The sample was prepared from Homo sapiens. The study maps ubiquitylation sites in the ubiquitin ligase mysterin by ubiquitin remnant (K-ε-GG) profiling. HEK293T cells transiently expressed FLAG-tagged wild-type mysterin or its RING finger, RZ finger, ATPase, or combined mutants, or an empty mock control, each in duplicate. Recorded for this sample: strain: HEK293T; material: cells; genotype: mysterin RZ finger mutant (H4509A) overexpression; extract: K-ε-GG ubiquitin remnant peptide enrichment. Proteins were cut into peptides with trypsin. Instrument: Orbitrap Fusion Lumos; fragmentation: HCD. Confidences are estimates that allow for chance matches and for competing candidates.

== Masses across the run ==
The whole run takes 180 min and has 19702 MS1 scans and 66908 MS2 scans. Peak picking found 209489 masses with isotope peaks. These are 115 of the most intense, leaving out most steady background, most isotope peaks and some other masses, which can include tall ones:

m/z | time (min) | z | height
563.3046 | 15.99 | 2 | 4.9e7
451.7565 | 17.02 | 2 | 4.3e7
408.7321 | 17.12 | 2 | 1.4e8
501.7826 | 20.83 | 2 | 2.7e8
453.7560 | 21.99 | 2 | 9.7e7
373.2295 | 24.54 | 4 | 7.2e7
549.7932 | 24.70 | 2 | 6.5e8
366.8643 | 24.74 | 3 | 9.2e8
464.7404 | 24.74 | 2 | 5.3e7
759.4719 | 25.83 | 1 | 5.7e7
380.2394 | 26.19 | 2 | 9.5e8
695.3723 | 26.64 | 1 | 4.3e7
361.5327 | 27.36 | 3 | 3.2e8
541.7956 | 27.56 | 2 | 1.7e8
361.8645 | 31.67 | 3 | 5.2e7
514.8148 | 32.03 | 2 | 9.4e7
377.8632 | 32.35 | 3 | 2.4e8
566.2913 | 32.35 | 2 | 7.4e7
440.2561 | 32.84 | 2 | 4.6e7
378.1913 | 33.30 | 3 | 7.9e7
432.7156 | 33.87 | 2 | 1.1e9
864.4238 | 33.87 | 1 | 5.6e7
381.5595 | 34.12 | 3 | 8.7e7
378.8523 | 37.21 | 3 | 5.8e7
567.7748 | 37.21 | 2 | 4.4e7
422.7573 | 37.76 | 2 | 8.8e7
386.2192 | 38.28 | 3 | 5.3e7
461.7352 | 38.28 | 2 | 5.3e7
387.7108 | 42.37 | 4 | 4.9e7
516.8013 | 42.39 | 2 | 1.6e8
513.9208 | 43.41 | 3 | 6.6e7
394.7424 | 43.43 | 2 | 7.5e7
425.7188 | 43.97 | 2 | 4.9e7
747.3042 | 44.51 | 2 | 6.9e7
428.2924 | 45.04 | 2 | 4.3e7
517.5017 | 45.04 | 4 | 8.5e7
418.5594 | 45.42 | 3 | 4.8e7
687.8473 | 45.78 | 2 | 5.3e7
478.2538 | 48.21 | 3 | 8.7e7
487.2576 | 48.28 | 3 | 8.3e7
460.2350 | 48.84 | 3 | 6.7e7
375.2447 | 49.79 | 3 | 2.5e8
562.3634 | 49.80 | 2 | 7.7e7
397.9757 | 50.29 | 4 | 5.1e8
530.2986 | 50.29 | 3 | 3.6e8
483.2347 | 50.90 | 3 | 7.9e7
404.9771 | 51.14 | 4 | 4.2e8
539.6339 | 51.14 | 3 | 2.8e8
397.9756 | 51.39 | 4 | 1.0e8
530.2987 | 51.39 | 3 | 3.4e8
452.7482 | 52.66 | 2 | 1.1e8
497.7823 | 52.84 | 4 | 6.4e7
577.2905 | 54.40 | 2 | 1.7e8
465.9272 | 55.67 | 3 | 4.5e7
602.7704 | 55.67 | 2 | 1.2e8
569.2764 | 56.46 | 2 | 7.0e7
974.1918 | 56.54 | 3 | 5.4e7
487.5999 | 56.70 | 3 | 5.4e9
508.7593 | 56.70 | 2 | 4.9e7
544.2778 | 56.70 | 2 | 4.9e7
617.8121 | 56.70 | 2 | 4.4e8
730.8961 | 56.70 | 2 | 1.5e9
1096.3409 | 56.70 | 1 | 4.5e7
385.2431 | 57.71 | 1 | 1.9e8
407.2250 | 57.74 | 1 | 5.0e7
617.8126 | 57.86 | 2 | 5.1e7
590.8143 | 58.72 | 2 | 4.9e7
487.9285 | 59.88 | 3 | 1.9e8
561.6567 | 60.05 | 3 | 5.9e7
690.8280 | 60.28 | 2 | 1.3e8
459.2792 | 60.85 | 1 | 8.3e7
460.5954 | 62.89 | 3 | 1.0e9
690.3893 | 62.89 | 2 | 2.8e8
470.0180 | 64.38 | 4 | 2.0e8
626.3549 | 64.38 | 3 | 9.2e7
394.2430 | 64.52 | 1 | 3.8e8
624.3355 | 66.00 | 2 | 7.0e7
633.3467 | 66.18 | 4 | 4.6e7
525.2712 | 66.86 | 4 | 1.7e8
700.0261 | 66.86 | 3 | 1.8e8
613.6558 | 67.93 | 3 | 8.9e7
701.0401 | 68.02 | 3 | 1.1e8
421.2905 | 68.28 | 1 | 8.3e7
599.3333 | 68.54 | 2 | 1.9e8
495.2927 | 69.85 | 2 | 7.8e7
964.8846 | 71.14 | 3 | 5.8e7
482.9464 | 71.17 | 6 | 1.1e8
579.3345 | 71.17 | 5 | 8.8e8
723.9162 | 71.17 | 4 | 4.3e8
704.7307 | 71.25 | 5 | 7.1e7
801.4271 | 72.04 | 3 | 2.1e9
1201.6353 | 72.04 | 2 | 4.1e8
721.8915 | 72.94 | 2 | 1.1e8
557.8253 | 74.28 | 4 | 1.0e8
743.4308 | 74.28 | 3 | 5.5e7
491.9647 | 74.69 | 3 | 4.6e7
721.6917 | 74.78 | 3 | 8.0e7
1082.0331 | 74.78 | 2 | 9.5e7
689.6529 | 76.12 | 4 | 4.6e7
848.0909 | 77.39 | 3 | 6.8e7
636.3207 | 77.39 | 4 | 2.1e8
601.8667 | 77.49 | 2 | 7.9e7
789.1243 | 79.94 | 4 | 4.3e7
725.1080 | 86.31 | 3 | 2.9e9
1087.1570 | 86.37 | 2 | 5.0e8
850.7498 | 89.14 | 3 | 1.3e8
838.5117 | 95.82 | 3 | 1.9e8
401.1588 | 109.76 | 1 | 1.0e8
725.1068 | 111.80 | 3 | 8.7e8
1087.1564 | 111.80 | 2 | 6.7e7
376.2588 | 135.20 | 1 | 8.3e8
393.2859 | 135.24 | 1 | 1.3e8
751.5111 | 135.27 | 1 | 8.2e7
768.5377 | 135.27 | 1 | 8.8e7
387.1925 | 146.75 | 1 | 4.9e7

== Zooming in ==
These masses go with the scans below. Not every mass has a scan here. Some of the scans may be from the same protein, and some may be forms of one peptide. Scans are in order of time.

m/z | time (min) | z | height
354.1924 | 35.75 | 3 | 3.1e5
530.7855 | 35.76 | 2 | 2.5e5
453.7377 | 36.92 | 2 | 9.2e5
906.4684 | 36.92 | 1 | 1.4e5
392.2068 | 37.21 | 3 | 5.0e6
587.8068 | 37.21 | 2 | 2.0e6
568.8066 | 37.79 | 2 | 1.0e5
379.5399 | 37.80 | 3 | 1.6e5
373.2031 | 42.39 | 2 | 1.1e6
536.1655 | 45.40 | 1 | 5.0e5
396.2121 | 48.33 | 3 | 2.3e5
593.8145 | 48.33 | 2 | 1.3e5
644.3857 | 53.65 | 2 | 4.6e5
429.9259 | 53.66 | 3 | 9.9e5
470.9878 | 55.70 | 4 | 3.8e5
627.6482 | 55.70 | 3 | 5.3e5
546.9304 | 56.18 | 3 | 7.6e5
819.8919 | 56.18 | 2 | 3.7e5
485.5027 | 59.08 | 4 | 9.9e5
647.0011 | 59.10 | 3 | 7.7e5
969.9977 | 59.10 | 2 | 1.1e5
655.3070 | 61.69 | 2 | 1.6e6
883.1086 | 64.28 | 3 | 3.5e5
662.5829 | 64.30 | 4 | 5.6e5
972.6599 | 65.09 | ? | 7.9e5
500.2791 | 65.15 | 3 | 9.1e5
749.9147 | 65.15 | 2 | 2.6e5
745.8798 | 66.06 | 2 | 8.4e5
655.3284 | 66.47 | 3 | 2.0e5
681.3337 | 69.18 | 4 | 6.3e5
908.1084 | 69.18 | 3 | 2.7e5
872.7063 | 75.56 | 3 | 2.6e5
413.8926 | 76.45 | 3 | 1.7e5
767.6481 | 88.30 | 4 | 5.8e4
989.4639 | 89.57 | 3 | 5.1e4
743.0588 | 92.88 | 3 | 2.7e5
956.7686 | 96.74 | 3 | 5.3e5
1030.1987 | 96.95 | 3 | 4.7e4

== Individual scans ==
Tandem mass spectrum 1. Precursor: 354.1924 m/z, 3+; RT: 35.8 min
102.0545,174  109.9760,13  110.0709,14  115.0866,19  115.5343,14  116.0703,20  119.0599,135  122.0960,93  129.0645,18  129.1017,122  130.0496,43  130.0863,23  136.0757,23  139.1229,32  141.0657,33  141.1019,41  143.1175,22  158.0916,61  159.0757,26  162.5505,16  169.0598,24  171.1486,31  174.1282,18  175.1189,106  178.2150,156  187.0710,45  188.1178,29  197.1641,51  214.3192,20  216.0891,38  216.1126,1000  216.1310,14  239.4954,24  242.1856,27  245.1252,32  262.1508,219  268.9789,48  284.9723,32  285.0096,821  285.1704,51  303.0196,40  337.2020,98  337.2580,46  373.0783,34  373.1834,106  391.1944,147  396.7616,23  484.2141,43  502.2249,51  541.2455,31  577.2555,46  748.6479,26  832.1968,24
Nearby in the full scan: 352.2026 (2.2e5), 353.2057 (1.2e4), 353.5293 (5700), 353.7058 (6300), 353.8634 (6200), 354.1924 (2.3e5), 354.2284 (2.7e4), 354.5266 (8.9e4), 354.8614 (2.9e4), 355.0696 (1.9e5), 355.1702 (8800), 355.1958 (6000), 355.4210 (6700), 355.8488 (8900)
Interpreted peaks: 102.0545 [imm(E)] | 158.0916 [y1-NH3] | 175.1189 [y1] | 242.1856 [b2] | 245.1252 [y2-NH3] | 262.1508 [y2] | 337.2580 [b3-H2O] | 373.1834 [y3-H2O] | 391.1944 [y3] | 502.2249 [y4-H2O] | 577.2555 [y5]
Shortlist:
1) KLLEGEESR | 99%
From: Vimentin (VIM, P08670) (or a close relative)

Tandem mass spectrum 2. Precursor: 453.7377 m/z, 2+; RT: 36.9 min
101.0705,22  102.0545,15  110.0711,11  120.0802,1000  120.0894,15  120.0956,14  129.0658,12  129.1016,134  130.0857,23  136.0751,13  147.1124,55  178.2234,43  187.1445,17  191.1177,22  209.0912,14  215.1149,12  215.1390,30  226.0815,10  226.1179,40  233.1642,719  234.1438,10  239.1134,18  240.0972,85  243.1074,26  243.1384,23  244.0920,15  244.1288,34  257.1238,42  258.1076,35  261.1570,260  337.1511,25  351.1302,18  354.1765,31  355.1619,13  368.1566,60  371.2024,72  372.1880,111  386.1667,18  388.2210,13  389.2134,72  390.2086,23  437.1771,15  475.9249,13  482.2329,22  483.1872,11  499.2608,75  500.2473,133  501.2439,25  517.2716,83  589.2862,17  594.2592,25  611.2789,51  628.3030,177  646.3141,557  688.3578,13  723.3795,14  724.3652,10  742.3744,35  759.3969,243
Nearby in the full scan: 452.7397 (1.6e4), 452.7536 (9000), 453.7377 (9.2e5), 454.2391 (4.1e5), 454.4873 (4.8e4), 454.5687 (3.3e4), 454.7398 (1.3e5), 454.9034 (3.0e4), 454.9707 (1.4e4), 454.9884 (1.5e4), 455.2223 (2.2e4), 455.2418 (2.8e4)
Interpreted peaks: 101.0705 [imm(Q)] | 102.0545 [imm(E)] | 120.0802 [imm(F)] | 129.1016 [y1-H2O] | 130.0857 [y1-NH3] | 147.1124 [y1] | 215.1149 [int. QN-CO] | 233.1642 [a2] | 240.0972 [int. EQ-H2O] | 243.1074 [int. QN] | 244.1288 [y2-NH3] | 257.1238 [int. QQ] | 258.1076 [int. EQ] | 261.1570 [b2] | 368.1566 [int. EQQ-H2O] | 371.2024 [y3-H2O] | 372.1880 [b3-H2O] | 386.1667 [int. EQQ] | 389.2134 [y3] | 499.2608 [y4-H2O] | 500.2473 [b4-H2O] | 517.2716 [y4] | 628.3030 [b5-H2O] | 646.3141 [b5] | 742.3744 [y6-NH3] | 759.3969 [y6]
Shortlist:
1) FLEQQNK | 95%
From: Vimentin (VIM, P08670) (or a close relative)

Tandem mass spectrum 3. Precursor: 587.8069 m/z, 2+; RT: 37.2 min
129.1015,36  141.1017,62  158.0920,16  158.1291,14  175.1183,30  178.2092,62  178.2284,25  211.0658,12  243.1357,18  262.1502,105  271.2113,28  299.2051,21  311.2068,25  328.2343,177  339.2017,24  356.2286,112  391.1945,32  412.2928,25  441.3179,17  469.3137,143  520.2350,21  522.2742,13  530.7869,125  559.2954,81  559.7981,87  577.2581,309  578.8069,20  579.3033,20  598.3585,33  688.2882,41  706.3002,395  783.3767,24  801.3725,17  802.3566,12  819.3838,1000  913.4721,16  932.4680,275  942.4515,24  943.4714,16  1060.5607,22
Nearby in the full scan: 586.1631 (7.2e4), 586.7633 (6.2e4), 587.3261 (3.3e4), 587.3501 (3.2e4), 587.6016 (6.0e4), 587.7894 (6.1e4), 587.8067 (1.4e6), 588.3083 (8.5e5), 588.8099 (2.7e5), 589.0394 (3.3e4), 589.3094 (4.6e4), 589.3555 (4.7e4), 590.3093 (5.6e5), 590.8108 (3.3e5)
Compared with scan 1, the neutral mass is about 114.04 Da heavier. Recurring here: scan 1's y1, y2, y3 and y5. Moved by the same mass: that scan's b2 to 356.2286.
Interpreted peaks: 158.0920 [y1-NH3] | 175.1183 [y1] | 243.1357 [int. LE] | 262.1502 [y2] | 328.2343 [a2] | 339.2017 [b2-NH3] | 356.2286 [b2] | 391.1945 [y3] | 441.3179 [a3] | 469.3137 [b3] | 520.2350 [y4] | 577.2581 [y5] | 578.8069 [precursor-H2O²⁺] | 579.3033 [precursor-H2O²⁺+i] | 598.3585 [b4] | 688.2882 [y6-H2O] | 706.3002 [y6] | 801.3725 [y7-H2O] | 802.3566 [y7-NH3] | 819.3838 [y7] | 913.4721 [b7] | 932.4680 [y8]
Shortlist:
1) K[+114.0429]LLEGEESR | 99%
From: Vimentin (VIM, P08670) (or a close relative)

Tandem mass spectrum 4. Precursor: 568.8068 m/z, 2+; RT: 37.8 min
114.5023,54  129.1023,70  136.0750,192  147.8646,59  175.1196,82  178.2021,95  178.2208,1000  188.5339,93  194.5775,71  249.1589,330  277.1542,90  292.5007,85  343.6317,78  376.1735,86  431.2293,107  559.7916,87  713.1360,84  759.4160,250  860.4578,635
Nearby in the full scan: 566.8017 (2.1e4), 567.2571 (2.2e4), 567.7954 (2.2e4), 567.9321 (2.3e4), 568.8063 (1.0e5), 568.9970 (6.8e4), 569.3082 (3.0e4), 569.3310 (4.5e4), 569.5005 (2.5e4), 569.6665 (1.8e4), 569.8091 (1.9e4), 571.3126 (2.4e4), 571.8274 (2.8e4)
Interpreted peaks: 136.0750 [imm(Y)] | 175.1196 [y1] | 249.1589 [a2] | 277.1542 [b2] | 559.7916 [precursor-H2O²⁺] | 759.4160 [y6] | 860.4578 [y7]
Shortlist:
1) YLTGEK[+114.0429]GVR | 90%
From: Egl nine homolog 1 (EGLN1, Q9GZT9)

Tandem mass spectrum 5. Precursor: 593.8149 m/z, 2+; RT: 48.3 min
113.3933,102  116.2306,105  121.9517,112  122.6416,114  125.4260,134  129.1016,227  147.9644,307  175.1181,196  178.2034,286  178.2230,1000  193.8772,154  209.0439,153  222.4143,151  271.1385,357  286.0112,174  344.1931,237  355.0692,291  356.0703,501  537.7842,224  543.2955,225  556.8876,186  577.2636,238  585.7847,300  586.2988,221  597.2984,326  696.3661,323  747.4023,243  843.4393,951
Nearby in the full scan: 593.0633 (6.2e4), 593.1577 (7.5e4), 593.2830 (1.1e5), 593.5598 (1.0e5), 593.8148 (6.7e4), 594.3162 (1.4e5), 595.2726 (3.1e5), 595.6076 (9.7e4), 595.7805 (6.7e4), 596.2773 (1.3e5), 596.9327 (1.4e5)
Interpreted peaks: 175.1181 [y1] | 344.1931 [b2] | 543.2955 [y8²⁺] | 597.2984 [y5] | 696.3661 [y6] | 843.4393 [y7]
Shortlist:
1) TK[+114.0429]FVSFTSR | 99%
From: Ephexin-1 (NGEF, Q8N5V2)

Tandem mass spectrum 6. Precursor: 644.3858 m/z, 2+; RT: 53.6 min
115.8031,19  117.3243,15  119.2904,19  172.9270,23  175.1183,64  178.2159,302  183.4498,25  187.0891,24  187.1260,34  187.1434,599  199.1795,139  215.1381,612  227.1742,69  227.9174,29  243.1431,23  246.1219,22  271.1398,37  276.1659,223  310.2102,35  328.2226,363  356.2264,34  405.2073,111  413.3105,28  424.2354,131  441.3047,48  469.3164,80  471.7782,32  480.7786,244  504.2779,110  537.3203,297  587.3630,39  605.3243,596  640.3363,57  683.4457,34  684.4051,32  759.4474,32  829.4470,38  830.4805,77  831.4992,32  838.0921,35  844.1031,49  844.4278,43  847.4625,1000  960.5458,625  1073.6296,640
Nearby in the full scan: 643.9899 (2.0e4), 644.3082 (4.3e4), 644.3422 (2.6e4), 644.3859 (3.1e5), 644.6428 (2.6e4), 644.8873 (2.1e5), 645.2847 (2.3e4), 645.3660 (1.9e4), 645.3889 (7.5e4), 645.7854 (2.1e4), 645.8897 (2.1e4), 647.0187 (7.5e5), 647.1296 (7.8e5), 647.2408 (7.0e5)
Interpreted peaks: 175.1183 [y1] | 187.1434 [a2] | 199.1795 [int. LL-CO] | 215.1381 [b2] | 227.1742 [int. LL] | 276.1659 [y2] | 310.2102 [b3-H2O] | 328.2226 [b3] | 356.2264 [int. IK[+114.0429]] | 405.2073 [y3] | 413.3105 [a4] | 424.2354 [y6²⁺] | 441.3047 [b4] | 471.7782 [y7-H2O²⁺] | 480.7786 [y7²⁺] | 504.2779 [y4] | 537.3203 [y8²⁺] | 605.3243 [y5] | 683.4457 [b5] | 829.4470 [y6-H2O] | 847.4625 [y6] | 960.5458 [y7] | 1073.6296 [y8]
Shortlist:
1) TLLIK[+114.0429]TVETR | 99%
From: Vimentin (VIM, P08670)

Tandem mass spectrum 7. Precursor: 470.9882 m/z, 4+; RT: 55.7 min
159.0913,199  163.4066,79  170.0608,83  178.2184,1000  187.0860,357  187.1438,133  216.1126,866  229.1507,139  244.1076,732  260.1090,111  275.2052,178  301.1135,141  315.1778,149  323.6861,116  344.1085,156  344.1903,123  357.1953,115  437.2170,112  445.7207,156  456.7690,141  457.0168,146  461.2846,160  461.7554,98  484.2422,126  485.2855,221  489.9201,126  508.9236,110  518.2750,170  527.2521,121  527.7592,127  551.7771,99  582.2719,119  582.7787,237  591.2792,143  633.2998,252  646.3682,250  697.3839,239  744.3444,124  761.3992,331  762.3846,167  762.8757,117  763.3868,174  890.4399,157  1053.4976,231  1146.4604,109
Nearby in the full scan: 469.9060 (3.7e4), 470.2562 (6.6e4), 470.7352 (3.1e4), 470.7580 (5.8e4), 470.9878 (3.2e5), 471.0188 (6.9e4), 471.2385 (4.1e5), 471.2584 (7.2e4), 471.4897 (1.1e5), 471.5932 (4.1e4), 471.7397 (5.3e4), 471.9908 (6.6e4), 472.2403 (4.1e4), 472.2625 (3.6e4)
Interpreted peaks: 159.0913 [imm(W)] | 216.1126 [a2] | 244.1076 [b2] | 275.2052 [y2] | 301.1135 [int. DGQ] | 315.1778 [y5-NH3²⁺] | 323.6861 [y5²⁺] | 344.1903 [int. TK[+114.0429]] | 357.1953 [b3] | 437.2170 [y7-NH3²⁺] | 445.7207 [y7²⁺] | 461.2846 [y3] | 508.9236 [y11³⁺] | 527.2521 [y8²⁺] | 551.7771 [b8-H2O²⁺] | 582.2719 [y9-H2O²⁺] | 582.7787 [y9-NH3²⁺] | 591.2792 [y9²⁺] | 646.3682 [y5] | 761.3992 [y6] | 762.8757 [y11²⁺] | 890.4399 [y7] | 1053.4976 [y8]
Shortlist:
1) GWLTK[+114.0429]QYEDGQWKK | 99%
From: Myosin phosphatase Rho-interacting protein (MPRIP, Q6WCQ1)

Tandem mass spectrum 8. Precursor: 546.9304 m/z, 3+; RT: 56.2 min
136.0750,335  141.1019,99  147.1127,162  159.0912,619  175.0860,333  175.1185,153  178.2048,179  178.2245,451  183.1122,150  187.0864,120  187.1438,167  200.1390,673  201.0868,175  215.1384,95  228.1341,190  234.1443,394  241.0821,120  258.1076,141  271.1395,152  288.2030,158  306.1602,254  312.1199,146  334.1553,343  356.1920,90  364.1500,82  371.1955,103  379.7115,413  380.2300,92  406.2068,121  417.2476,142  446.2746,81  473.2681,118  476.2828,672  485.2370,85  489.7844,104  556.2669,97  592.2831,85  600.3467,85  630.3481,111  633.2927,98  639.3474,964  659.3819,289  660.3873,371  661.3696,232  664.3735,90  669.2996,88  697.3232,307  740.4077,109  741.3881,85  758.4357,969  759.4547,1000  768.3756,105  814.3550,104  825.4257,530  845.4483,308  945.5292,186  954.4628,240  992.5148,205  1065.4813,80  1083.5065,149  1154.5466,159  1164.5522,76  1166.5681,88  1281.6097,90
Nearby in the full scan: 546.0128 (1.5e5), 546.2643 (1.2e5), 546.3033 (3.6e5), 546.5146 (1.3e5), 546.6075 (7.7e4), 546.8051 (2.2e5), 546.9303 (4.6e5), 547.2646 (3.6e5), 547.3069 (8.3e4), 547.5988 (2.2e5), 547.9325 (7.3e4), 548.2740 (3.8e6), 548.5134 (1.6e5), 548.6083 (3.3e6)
Interpreted peaks: 136.0750 [imm(Y)] | 147.1127 [y1] | 159.0912 [imm(W)] | 200.1390 [a2] | 228.1341 [b2] | 234.1443 [y2] | 356.1920 [b3] | 476.2828 [y3] | 485.2370 [b4] | 556.2669 [b5] | 592.2831 [int. WYK[+114.0429]] | 633.2927 [y9-H2O²⁺] | 639.3474 [y4] | 697.3232 [y10-H2O²⁺] | 814.3550 [b7] | 825.4257 [y5] | 954.4628 [y6] | 1083.5065 [y7] | 1154.5466 [y8]
Shortlist:
1) NLQEAEEWYK[+114.0429]SK | 99%
From: Vimentin (VIM, P08670) (or a close relative)

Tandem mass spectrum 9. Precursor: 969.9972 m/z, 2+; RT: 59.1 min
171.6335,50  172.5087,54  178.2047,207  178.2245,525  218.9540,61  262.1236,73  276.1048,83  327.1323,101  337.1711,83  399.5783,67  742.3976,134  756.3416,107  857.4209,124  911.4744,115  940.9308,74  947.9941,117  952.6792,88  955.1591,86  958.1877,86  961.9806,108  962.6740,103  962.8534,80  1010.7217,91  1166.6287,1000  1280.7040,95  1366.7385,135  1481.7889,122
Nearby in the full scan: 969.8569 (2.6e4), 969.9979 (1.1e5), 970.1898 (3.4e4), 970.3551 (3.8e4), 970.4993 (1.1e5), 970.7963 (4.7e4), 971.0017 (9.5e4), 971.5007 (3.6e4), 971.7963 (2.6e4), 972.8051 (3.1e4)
Interpreted peaks: 327.1323 [b3-H2O] | 742.3976 [y5] | 756.3416 [b7-NH3] | 857.4209 [y6] | 1166.6287 [y9] | 1366.7385 [y11] | 1481.7889 [y12]
Shortlist:
1) ETNLDSLPLVDTHSK[+114.0429]R | 90%
From: Vimentin (VIM, P08670)

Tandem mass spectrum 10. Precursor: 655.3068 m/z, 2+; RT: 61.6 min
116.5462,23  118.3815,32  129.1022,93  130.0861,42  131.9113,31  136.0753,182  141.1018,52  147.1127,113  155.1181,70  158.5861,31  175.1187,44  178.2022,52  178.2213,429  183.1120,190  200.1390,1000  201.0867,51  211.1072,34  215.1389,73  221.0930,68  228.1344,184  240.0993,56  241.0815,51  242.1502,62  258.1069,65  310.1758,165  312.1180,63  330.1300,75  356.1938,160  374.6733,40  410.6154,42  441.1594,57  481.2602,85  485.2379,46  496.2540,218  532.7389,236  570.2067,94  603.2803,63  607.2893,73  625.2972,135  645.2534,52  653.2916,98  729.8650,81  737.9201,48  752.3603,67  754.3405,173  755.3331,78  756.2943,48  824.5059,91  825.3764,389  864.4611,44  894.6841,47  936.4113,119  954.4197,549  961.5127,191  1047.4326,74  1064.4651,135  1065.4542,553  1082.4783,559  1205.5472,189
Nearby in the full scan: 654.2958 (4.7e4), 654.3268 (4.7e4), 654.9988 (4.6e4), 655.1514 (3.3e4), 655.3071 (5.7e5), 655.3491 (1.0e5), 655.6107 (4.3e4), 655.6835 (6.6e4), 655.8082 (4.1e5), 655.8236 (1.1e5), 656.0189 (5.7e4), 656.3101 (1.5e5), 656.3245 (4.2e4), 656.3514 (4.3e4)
Relative to scan 8, the neutral mass is about 329.17 Da lighter. Recurring here: scan 8's b2, b3, b4 and y1. Shifted by that mass: scan 8's y4 to 310.1758 (y2 here), y5 to 496.2540 (y3 here), y6 to 625.2972 (y4 here), y7 to 754.3405 (y5 here), y8 to 825.3764 (y6 here).
Interpreted peaks: 129.1022 [y1-H2O] | 130.0861 [y1-NH3] | 136.0753 [imm(Y)] | 147.1127 [y1] | 200.1390 [a2] | 201.0867 [int. EA] | 211.1072 [b2-NH3] | 228.1344 [b2] | 240.0993 [int. QE-H2O] | 242.1502 [int. LQ] | 258.1069 [int. QE] | 310.1758 [y2] | 312.1180 [int. EAE-H2O] | 330.1300 [int. EAE] | 356.1938 [b3] | 485.2379 [b4] | 496.2540 [y3] | 532.7389 [y8-H2O²⁺] | 607.2893 [y4-H2O] | 625.2972 [y4] | 754.3405 [y5] | 825.3764 [y6] | 936.4113 [y7-H2O] | 954.4197 [y7] | 1064.4651 [y8-H2O] | 1065.4542 [y8-NH3] | 1082.4783 [y8]
Shortlist:
1) NLQEAEEWYK | 99%
From: Vimentin (VIM, P08670) (or a close relative)

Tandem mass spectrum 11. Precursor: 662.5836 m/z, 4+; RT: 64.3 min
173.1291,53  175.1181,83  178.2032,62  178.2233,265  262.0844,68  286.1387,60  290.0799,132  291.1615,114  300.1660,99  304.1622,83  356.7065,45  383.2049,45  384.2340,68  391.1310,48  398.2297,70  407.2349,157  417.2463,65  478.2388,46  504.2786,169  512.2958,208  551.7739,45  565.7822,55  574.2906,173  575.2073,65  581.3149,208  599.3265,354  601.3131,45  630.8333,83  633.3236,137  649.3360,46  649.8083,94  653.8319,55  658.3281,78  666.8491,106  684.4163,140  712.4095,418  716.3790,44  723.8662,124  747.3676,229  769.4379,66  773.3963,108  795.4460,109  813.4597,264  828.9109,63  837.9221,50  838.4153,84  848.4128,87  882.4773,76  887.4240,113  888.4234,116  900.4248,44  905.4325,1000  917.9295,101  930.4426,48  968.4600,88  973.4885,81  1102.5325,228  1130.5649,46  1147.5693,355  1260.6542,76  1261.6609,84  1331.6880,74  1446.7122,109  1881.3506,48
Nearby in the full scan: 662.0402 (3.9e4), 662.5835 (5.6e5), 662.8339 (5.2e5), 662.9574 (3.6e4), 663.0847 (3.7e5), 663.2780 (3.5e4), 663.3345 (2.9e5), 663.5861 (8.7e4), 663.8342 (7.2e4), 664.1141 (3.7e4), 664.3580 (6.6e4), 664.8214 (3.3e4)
Interpreted peaks: 175.1181 [y1] | 262.0844 [int. TC[+57.0215]] | 286.1387 [int. VDA] | 290.0799 [int. C[+57.0215]E] | 291.1615 [b5-H2O²⁺] | 300.1660 [b5²⁺] | 304.1622 [y2] | 356.7065 [b6²⁺] | 384.2340 [b3] | 391.1310 [int. TC[+57.0215]E] | 398.2297 [b7-H2O²⁺] | 407.2349 [b7²⁺] | 417.2463 [y3] | 478.2388 [b8-H2O²⁺] | 504.2786 [y4] | 512.2958 [b4] | 551.7739 [b9²⁺] | 565.7822 [y9-NH3²⁺] | 574.2906 [y9²⁺] | 581.3149 [b5-H2O] | 599.3265 [b5] | 601.3131 [b10²⁺] | 630.8333 [y10²⁺] | 633.3236 [y5] | 649.8083 [b11-H2O²⁺] | 658.3281 [precursor-NH3⁴⁺] | 684.4163 [a6] | 712.4095 [b6] | 723.8662 [y12²⁺] | 747.3676 [y6] | 773.3963 [y13²⁺] | 795.4460 [b7-H2O] | 813.4597 [b7] | 828.9109 [y14-H2O²⁺] | 837.9221 [y14²⁺] | 848.4128 [y7] | 887.4240 [y8-H2O] | 888.4234 [y8-H2O+i] | 905.4325 [y8] | 917.9295 [y15²⁺] | 968.4600 [y16²⁺] | 973.4885 [b8] | 1102.5325 [b9] | 1147.5693 [y9] | 1260.6542 [y10] | 1261.6609 [y10+i] | 1331.6880 [y11] | 1446.7122 [y12]
Shortlist:
1) RQVQSLTC[+57.0215]EVDALK[+114.0429]GTNESLER | 99%
From: Vimentin (VIM, P08670)

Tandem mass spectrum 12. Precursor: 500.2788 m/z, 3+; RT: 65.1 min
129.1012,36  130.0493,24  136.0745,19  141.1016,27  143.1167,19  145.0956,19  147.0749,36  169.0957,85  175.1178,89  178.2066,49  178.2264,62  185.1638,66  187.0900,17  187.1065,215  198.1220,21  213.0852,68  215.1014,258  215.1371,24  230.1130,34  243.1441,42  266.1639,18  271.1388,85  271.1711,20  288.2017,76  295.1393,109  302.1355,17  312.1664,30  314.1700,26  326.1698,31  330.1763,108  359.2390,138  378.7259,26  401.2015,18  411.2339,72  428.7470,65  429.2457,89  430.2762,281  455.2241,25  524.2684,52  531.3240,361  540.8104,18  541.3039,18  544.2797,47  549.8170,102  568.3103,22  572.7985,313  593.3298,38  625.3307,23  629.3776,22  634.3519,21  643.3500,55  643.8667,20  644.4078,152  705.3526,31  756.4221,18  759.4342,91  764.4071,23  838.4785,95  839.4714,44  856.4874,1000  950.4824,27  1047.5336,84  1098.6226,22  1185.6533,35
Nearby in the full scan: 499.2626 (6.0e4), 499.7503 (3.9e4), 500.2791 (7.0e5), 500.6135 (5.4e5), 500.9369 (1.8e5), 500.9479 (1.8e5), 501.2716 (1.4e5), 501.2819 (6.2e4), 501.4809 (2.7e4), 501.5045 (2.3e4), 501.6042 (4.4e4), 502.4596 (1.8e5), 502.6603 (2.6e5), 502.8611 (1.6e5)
Interpreted peaks: 175.1178 [y1] | 187.1065 [a2] | 213.0852 [int. PD] | 215.1014 [b2] | 215.1371 [int. LT] | 266.1639 [y5²⁺] | 288.2017 [y2] | 302.1355 [int. DVS] | 312.1664 [int. SK[+114.0429]-H2O] | 314.1700 [b3] | 326.1698 [int. PDL] | 330.1763 [int. SK[+114.0429]] | 359.2390 [y3] | 401.2015 [b4] | 411.2339 [int. VSK[+114.0429]-H2O] | 428.7470 [y8²⁺] | 429.2457 [int. VSK[+114.0429]] | 430.2762 [y4] | 455.2241 [int. K[+114.0429]PD] | 531.3240 [y5] | 540.8104 [y9-H2O²⁺] | 541.3039 [y9-NH3²⁺] | 549.8170 [y9²⁺] | 568.3103 [int. K[+114.0429]PDL] | 593.3298 [y10²⁺] | 625.3307 [b5-H2O] | 634.3519 [y11-NH3²⁺] | 644.4078 [y6] | 759.4342 [y7] | 838.4785 [y8-H2O] | 856.4874 [y8] | 950.4824 [b8-H2O] | 1098.6226 [y9] | 1185.6533 [y10]
Shortlist:
1) VDVSK[+114.0429]PDLTAALR | 99%
From: Vimentin (VIM, P08670)

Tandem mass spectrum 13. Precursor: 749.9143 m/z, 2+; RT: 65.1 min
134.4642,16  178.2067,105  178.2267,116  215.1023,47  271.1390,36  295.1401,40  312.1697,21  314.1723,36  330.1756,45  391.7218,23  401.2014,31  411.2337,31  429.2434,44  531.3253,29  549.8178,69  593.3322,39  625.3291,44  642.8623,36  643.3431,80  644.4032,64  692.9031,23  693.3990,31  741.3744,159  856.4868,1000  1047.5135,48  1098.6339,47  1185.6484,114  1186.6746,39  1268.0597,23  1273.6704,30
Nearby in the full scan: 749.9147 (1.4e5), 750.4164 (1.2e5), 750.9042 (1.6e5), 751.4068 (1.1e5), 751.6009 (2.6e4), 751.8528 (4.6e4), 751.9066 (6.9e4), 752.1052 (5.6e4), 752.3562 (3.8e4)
The same neutral mass as scan 12, in a different charge state and at about the same time. Shared peaks include that scan's b4, y5, y6, y8, y9, y9²⁺, y10 and y10²⁺.
Interpreted peaks: 215.1023 [b2] | 314.1723 [b3] | 330.1756 [int. SK[+114.0429]] | 401.2014 [b4] | 411.2337 [int. VSK[+114.0429]-H2O] | 429.2434 [int. VSK[+114.0429]] | 531.3253 [y5] | 549.8178 [y9²⁺] | 593.3322 [y10²⁺] | 625.3291 [b5-H2O] | 642.8623 [y11²⁺] | 643.3431 [b5] | 644.4032 [y6] | 856.4868 [y8] | 1098.6339 [y9] | 1185.6484 [y10]
Shortlist:
1) VDVSK[+114.0429]PDLTAALR | 99%
From: Vimentin (VIM, P08670)

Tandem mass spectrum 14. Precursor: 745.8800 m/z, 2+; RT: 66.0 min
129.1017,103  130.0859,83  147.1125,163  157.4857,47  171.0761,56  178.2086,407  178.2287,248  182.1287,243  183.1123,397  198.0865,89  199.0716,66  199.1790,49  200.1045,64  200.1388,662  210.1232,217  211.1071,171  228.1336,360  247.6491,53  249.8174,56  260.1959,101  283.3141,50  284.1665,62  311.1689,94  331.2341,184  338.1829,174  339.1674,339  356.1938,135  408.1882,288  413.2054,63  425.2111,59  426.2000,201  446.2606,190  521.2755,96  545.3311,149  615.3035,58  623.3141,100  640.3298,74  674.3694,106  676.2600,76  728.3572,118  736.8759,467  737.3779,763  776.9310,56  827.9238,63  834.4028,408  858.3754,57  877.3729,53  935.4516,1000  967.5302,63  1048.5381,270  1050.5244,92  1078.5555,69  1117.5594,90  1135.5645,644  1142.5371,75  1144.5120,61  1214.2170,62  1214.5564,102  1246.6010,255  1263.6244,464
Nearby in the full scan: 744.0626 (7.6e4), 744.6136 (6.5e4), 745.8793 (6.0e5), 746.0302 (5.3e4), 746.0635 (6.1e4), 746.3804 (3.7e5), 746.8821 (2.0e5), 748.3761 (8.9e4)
Interpreted peaks: 129.1017 [y1-H2O] | 130.0859 [y1-NH3] | 147.1125 [y1] | 200.1388 [a2] | 210.1232 [b2-H2O] | 211.1071 [b2-NH3] | 228.1336 [b2] | 260.1959 [y2] | 331.2341 [y3] | 338.1829 [b3-H2O] | 339.1674 [b3-NH3] | 356.1938 [b3] | 425.2111 [b4-H2O] | 426.2000 [b4-NH3] | 446.2606 [y4] | 545.3311 [y5] | 623.3141 [y11-H2O²⁺] | 640.3298 [b6-NH3] | 674.3694 [y6] | 736.8759 [precursor-H2O²⁺] | 737.3779 [precursor-H2O²⁺+i] | 834.4028 [y7] | 935.4516 [y8] | 1048.5381 [y9] | 1117.5594 [y10-H2O] | 1135.5645 [y10] | 1246.6010 [y11-NH3] | 1263.6244 [y11]
Shortlist:
1) QVQSLTC[+57.0215]EVDALK | 99%
From: Vimentin (VIM, P08670)

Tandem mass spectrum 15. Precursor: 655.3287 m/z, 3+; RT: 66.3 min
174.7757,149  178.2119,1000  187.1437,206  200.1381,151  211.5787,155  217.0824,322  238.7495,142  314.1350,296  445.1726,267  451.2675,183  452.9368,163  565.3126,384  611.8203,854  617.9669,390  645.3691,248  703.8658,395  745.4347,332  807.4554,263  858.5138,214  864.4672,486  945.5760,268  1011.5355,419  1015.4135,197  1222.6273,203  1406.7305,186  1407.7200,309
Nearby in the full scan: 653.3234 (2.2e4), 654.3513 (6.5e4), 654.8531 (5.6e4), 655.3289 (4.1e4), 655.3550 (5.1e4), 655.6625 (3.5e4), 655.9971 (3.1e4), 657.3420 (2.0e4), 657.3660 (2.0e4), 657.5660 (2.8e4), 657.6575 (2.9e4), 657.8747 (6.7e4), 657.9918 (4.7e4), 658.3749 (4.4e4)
Interpreted peaks: 217.0824 [int. SE] | 314.1350 [int. PSE] | 445.1726 [int. PSEM] | 451.2675 [y3] | 565.3126 [y4] | 611.8203 [y9²⁺] | 703.8658 [y11²⁺] | 807.4554 [y5] | 864.4672 [y6] | 1011.5355 [y7] | 1222.6273 [y9] | 1406.7305 [y11]
Shortlist:
1) IPSEMPSPNFGK[+114.0429]NIYR | 90%
From: Sodium-dependent neutral amino acid transporter B(0)AT2 (SLC6A15, Q9H2J7)

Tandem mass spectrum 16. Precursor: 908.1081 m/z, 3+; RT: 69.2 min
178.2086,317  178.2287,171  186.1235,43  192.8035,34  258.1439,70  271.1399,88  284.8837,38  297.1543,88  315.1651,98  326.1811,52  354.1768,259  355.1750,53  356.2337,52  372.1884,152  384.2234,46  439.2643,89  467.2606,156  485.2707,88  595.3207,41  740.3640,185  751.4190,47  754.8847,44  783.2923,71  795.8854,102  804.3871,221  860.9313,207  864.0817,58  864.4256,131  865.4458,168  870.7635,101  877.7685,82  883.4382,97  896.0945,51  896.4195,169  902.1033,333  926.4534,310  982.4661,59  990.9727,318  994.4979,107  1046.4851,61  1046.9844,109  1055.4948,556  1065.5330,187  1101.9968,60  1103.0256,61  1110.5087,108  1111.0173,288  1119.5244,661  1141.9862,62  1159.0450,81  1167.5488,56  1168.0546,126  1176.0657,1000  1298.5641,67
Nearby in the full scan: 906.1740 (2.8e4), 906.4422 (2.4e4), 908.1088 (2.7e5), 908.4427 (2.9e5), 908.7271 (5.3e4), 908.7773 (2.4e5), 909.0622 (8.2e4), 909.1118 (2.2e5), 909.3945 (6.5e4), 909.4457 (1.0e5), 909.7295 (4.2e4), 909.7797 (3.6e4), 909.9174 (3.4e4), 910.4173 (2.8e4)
Interpreted peaks: 354.1768 [b2-H2O] | 372.1884 [b2] | 467.2606 [b3-H2O] | 485.2707 [b3] | 595.3207 [b4-H2O] | 740.3640 [y12²⁺] | 795.8854 [y13-NH3²⁺] | 804.3871 [y13²⁺] | 860.9313 [y14²⁺] | 865.4458 [y7] | 902.1033 [precursor-H2O³⁺] | 926.4534 [y15²⁺] | 982.4661 [y16-NH3²⁺] | 990.9727 [y16²⁺] | 994.4979 [y8] | 1046.4851 [y17-H2O²⁺] | 1046.9844 [y17-NH3²⁺] | 1055.4948 [y17²⁺] | 1065.5330 [y9] | 1110.5087 [y18-H2O²⁺] | 1111.0173 [y18-NH3²⁺] | 1119.5244 [y18²⁺] | 1167.5488 [y19-NH3²⁺] | 1168.0546 [y19-NH3²⁺+i] | 1176.0657 [y19²⁺]
Shortlist:
1) EK[+114.0429]LQEEMLQREEAENTLQSFR | 99%
From: Vimentin (VIM, P08670)

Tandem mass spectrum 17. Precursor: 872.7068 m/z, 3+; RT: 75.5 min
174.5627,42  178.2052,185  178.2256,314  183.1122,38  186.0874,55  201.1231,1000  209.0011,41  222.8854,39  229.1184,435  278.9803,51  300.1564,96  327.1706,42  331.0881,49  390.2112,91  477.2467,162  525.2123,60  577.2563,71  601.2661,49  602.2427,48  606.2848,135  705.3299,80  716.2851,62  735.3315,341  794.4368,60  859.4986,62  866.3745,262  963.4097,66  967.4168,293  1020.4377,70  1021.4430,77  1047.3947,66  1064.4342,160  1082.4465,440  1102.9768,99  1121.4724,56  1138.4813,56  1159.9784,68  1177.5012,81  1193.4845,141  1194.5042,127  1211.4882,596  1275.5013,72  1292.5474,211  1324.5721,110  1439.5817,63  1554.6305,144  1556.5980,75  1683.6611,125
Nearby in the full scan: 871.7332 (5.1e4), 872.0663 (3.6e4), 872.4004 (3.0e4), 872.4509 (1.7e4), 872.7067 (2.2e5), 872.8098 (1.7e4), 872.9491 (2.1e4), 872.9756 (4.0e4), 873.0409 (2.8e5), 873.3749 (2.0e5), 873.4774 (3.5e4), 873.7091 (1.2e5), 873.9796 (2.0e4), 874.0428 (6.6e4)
Interpreted peaks: 186.0874 [int. AN] | 201.1231 [a2] | 229.1184 [b2] | 300.1564 [b3] | 390.2112 [y3] | 477.2467 [y4] | 577.2563 [b5] | 602.2427 [int. K[+114.0429]EDD] | 606.2848 [y5] | 735.3315 [y6] | 866.3745 [y7] | 963.4097 [y15²⁺] | 967.4168 [y8] | 1020.4377 [y16²⁺] | 1064.4342 [y9-H2O] | 1082.4465 [y9] | 1177.5012 [b9] | 1193.4845 [y10-H2O] | 1194.5042 [y19²⁺] | 1211.4882 [y10] | 1275.5013 [b10-NH3] | 1292.5474 [b10] | 1324.5721 [y11] | 1439.5817 [y12] | 1554.6305 [y13] | 1683.6611 [y14]
Shortlist:
1) DIANYNK[+114.0429]EDDIEDTMEESGWK | 99%
From: Transmembrane 9 superfamily member 4 (TM9SF4, Q92544)

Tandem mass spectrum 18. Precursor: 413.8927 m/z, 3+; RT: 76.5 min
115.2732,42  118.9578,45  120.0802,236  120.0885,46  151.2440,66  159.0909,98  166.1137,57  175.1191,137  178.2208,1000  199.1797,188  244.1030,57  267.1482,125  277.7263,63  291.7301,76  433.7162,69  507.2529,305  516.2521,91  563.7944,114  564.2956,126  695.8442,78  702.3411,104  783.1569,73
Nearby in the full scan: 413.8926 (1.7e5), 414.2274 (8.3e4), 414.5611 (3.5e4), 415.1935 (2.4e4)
Interpreted peaks: 120.0802 [imm(F)] | 159.0909 [imm(W)] | 166.1137 [y2²⁺] | 175.1191 [y1] | 199.1797 [a2] | 433.7162 [y6²⁺] | 507.2529 [y7²⁺] | 516.2521 [y4-NH3] | 563.7944 [y8²⁺] | 564.2956 [y8²⁺+i]
Shortlist:
1) LLFFWSDRR | 99%
From: Egl nine homolog 1 (EGLN1, Q9GZT9) (or a close relative)

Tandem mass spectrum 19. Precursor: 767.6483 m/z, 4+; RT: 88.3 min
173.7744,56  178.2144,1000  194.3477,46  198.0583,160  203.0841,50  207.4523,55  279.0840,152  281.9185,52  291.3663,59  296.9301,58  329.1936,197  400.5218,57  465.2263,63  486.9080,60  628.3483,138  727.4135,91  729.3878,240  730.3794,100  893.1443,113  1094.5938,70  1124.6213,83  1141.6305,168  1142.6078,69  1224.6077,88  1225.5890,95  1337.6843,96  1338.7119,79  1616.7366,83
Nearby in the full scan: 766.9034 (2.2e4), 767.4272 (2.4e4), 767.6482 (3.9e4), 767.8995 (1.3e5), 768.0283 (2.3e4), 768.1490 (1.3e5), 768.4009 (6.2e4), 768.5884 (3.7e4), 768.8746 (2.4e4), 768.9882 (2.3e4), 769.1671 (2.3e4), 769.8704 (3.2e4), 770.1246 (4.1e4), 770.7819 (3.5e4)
Interpreted peaks: 279.0840 [b2] | 329.1936 [y3] | 628.3483 [y6] | 729.3878 [y7] | 1124.6213 [y10-NH3] | 1141.6305 [y10] | 1338.7119 [y24²⁺]
Shortlist:
1) MM[+15.9949]ITSQDVLHSWAVPTLGLK[+114.0429]TDAIPGR | 35%
2) M[+15.9949]MITSQDVLHSWAVPTLGLK[+114.0429]TDAIPGR | 25%
From: Cytochrome c oxidase subunit 2 (MT-CO2, P00403), if the peptide is right

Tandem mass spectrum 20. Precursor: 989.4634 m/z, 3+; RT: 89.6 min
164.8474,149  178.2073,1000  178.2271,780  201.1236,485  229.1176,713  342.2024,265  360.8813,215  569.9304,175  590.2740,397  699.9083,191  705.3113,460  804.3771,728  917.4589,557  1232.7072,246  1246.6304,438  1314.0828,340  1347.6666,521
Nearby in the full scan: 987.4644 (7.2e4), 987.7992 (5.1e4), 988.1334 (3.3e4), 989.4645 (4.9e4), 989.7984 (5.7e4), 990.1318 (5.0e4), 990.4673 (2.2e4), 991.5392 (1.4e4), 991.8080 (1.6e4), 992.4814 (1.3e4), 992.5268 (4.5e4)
Interpreted peaks: 201.1236 [a2] | 229.1176 [b2] | 342.2024 [b3] | 590.2740 [y5] | 705.3113 [y6] | 804.3771 [y7] | 917.4589 [y8] | 1246.6304 [y11] | 1347.6666 [y12]
Shortlist:
1) DLLSNEDAADDAFK[+114.0429]TSELIVDGQEEK | 90%
From: Sodium-dependent neutral amino acid transporter B(0)AT2 (SLC6A15, Q9H2J7)

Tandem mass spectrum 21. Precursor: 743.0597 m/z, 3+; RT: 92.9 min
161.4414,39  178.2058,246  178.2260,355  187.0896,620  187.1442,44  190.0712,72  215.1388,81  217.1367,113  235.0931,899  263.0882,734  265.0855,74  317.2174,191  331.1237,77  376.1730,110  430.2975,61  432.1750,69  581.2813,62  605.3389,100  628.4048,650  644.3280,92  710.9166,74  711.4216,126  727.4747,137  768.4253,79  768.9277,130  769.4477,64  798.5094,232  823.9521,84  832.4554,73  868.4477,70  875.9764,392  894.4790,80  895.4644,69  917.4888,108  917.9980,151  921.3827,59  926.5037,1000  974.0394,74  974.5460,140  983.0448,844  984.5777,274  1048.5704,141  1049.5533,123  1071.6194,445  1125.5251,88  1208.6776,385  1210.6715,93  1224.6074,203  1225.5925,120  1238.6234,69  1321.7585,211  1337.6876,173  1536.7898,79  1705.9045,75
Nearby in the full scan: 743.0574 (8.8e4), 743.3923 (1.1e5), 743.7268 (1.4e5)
Interpreted peaks: 187.1442 [int. IT-CO] | 215.1388 [int. IT] | 235.0931 [a2] | 263.0882 [b2] | 317.2174 [y3] | 331.1237 [int. SQD] | 376.1730 [b3] | 430.2975 [y4] | 432.1750 [int. TSQD] | 628.4048 [y6] | 710.9166 [y13²⁺] | 711.4216 [y13²⁺+i] | 727.4747 [y7] | 768.4253 [y14²⁺] | 768.9277 [y14²⁺+i] | 798.5094 [y8] | 823.9521 [y15-NH3²⁺] | 832.4554 [y15²⁺] | 875.9764 [y16²⁺] | 917.4888 [y17-H2O²⁺] | 917.9980 [y17-NH3²⁺] | 926.5037 [y17²⁺] | 974.0394 [y18-H2O²⁺] | 974.5460 [y18-NH3²⁺] | 983.0448 [y18²⁺] | 984.5777 [y9] | 1048.5704 [y19²⁺] | 1071.6194 [y10] | 1208.6776 [y11] | 1321.7585 [y12]
Shortlist:
1) MMITSQDVLHSWAVPTLGLK | 99%
From: Cytochrome c oxidase subunit 2 (MT-CO2, P00403)

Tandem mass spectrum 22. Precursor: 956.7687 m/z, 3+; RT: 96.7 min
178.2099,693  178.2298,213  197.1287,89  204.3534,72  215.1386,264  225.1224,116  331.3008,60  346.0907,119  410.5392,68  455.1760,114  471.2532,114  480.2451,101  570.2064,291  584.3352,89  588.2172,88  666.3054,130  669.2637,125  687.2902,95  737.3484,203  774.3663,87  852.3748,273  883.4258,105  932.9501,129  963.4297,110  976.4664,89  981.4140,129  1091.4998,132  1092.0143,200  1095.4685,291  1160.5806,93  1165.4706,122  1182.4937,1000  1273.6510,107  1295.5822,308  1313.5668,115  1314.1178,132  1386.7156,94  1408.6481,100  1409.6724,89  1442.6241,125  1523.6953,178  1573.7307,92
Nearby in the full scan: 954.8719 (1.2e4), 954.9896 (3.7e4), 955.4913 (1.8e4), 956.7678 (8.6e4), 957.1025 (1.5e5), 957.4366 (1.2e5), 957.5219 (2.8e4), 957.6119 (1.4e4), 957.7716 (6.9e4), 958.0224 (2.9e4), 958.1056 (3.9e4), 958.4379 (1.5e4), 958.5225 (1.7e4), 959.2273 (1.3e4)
Interpreted peaks: 215.1386 [a2] | 225.1224 [b2-H2O] | 346.0907 [int. DDD] | 455.1760 [b4-H2O] | 480.2451 [y4] | 570.2064 [b5-H2O] | 588.2172 [b5] | 666.3054 [y6] | 669.2637 [b6-H2O] | 687.2902 [b6] | 737.3484 [y7] | 852.3748 [y8] | 883.4258 [y15²⁺] | 932.9501 [y16²⁺] | 976.4664 [y17²⁺] | 981.4140 [y9] | 1091.4998 [y19²⁺] | 1095.4685 [y10] | 1165.4706 [y11-NH3] | 1182.4937 [y11] | 1295.5822 [y12] | 1313.5668 [y23²⁺] | 1408.6481 [y13] | 1442.6241 [b12-H2O] | 1523.6953 [y14] | 1573.7307 [b13]
Shortlist:
1) ELDDDVTESVK[+114.0429]DLLSNEDAADDAFK | 99%
From: Sodium-dependent neutral amino acid transporter B(0)AT2 (SLC6A15, Q9H2J7)

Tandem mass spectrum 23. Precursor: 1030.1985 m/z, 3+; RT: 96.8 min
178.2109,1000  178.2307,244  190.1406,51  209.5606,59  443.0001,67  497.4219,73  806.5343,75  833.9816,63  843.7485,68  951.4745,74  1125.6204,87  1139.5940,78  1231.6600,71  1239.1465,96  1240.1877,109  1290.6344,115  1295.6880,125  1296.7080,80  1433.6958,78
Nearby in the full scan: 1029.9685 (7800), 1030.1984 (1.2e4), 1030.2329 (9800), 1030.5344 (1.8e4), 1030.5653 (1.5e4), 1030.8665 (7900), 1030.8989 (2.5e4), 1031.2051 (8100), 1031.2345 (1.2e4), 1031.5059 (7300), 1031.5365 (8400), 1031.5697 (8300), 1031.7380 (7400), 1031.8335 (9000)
Interpreted peaks: no ion series assigned
Shortlist: none found

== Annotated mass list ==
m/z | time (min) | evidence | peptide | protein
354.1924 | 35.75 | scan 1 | KLLEGEESR | VIM (or a close relative)
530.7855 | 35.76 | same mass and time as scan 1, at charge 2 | KLLEGEESR | VIM (or a close relative)
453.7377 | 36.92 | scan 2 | FLEQQNK | VIM (or a close relative)
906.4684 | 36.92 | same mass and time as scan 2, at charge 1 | FLEQQNK | VIM (or a close relative)
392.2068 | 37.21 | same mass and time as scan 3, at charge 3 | K[+114.0429]LLEGEESR | VIM (or a close relative)
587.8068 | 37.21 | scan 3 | K[+114.0429]LLEGEESR | VIM (or a close relative)
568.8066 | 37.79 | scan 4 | YLTGEK[+114.0429]GVR | EGLN1
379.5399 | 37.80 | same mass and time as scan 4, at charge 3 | YLTGEK[+114.0429]GVR | EGLN1
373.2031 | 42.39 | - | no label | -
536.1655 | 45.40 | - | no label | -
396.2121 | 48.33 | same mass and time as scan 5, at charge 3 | TK[+114.0429]FVSFTSR | NGEF
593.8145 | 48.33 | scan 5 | TK[+114.0429]FVSFTSR | NGEF
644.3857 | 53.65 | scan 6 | TLLIK[+114.0429]TVETR | VIM
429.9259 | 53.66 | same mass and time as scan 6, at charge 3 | TLLIK[+114.0429]TVETR | VIM
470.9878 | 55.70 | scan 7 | GWLTK[+114.0429]QYEDGQWKK | MPRIP
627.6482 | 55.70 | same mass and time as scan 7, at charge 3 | GWLTK[+114.0429]QYEDGQWKK | MPRIP
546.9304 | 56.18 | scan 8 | NLQEAEEWYK[+114.0429]SK | VIM (or a close relative)
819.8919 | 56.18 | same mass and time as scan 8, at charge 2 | NLQEAEEWYK[+114.0429]SK | VIM (or a close relative)
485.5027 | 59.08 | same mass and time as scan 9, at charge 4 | ETNLDSLPLVDTHSK[+114.0429]R | VIM
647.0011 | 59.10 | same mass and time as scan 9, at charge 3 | ETNLDSLPLVDTHSK[+114.0429]R | VIM
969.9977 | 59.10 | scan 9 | ETNLDSLPLVDTHSK[+114.0429]R | VIM
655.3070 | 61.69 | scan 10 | NLQEAEEWYK | VIM (or a close relative)
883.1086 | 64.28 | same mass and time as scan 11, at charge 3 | RQVQSLTC[+57.0215]EVDALK[+114.0429]GTNESLER | VIM
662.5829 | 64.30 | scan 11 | RQVQSLTC[+57.0215]EVDALK[+114.0429]GTNESLER | VIM
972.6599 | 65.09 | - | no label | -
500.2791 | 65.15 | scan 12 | VDVSK[+114.0429]PDLTAALR | VIM
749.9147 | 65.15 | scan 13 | VDVSK[+114.0429]PDLTAALR | VIM
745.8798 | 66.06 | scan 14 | QVQSLTC[+57.0215]EVDALK | VIM
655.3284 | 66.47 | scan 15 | IPSEMPSPNFGK[+114.0429]NIYR | SLC6A15
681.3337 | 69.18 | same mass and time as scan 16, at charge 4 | EK[+114.0429]LQEEMLQREEAENTLQSFR | VIM
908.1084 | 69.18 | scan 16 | EK[+114.0429]LQEEMLQREEAENTLQSFR | VIM
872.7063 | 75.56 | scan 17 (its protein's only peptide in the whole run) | DIANYNK[+114.0429]EDDIEDTMEESGWK | TM9SF4 (rests on one peptide)
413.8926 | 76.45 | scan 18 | LLFFWSDRR | EGLN1 (or a close relative)
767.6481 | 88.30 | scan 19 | MM[+15.9949]ITSQDVLHSWAVPTLGLK[+114.0429]TDAIPGR (only a guess) | MT-CO2, if the peptide is right
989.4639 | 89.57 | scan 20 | DLLSNEDAADDAFK[+114.0429]TSELIVDGQEEK | SLC6A15
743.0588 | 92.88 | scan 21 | MMITSQDVLHSWAVPTLGLK | MT-CO2
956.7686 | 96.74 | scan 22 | ELDDDVTESVK[+114.0429]DLLSNEDAADDAFK | SLC6A15
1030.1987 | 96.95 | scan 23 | no label | -

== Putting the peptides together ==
- Scans 1, 2, 3, 6, 8, 9, 10, 11, 12, 13, 14 and 16: 10 peptides of Vimentin (VIM, P08670). These scans cover residues 123-129, 187-207, 258-270, 283-294, 321-342, 402-410 and 425-450 of its 466 residues. 4 of the peptides could also come from a close relative.
- Scans 4 and 18: 2 peptides of Egl nine homolog 1 (EGLN1, Q9GZT9). These scans cover residues 363-371 and 403-411 of its 426 residues. 1 of the peptides could also come from a close relative.
- Scans 15, 20 and 22: 3 peptides of Sodium-dependent neutral amino acid transporter B(0)AT2 (SLC6A15, Q9H2J7). These scans cover residues 11-47 and 681-696 of its 730 residues.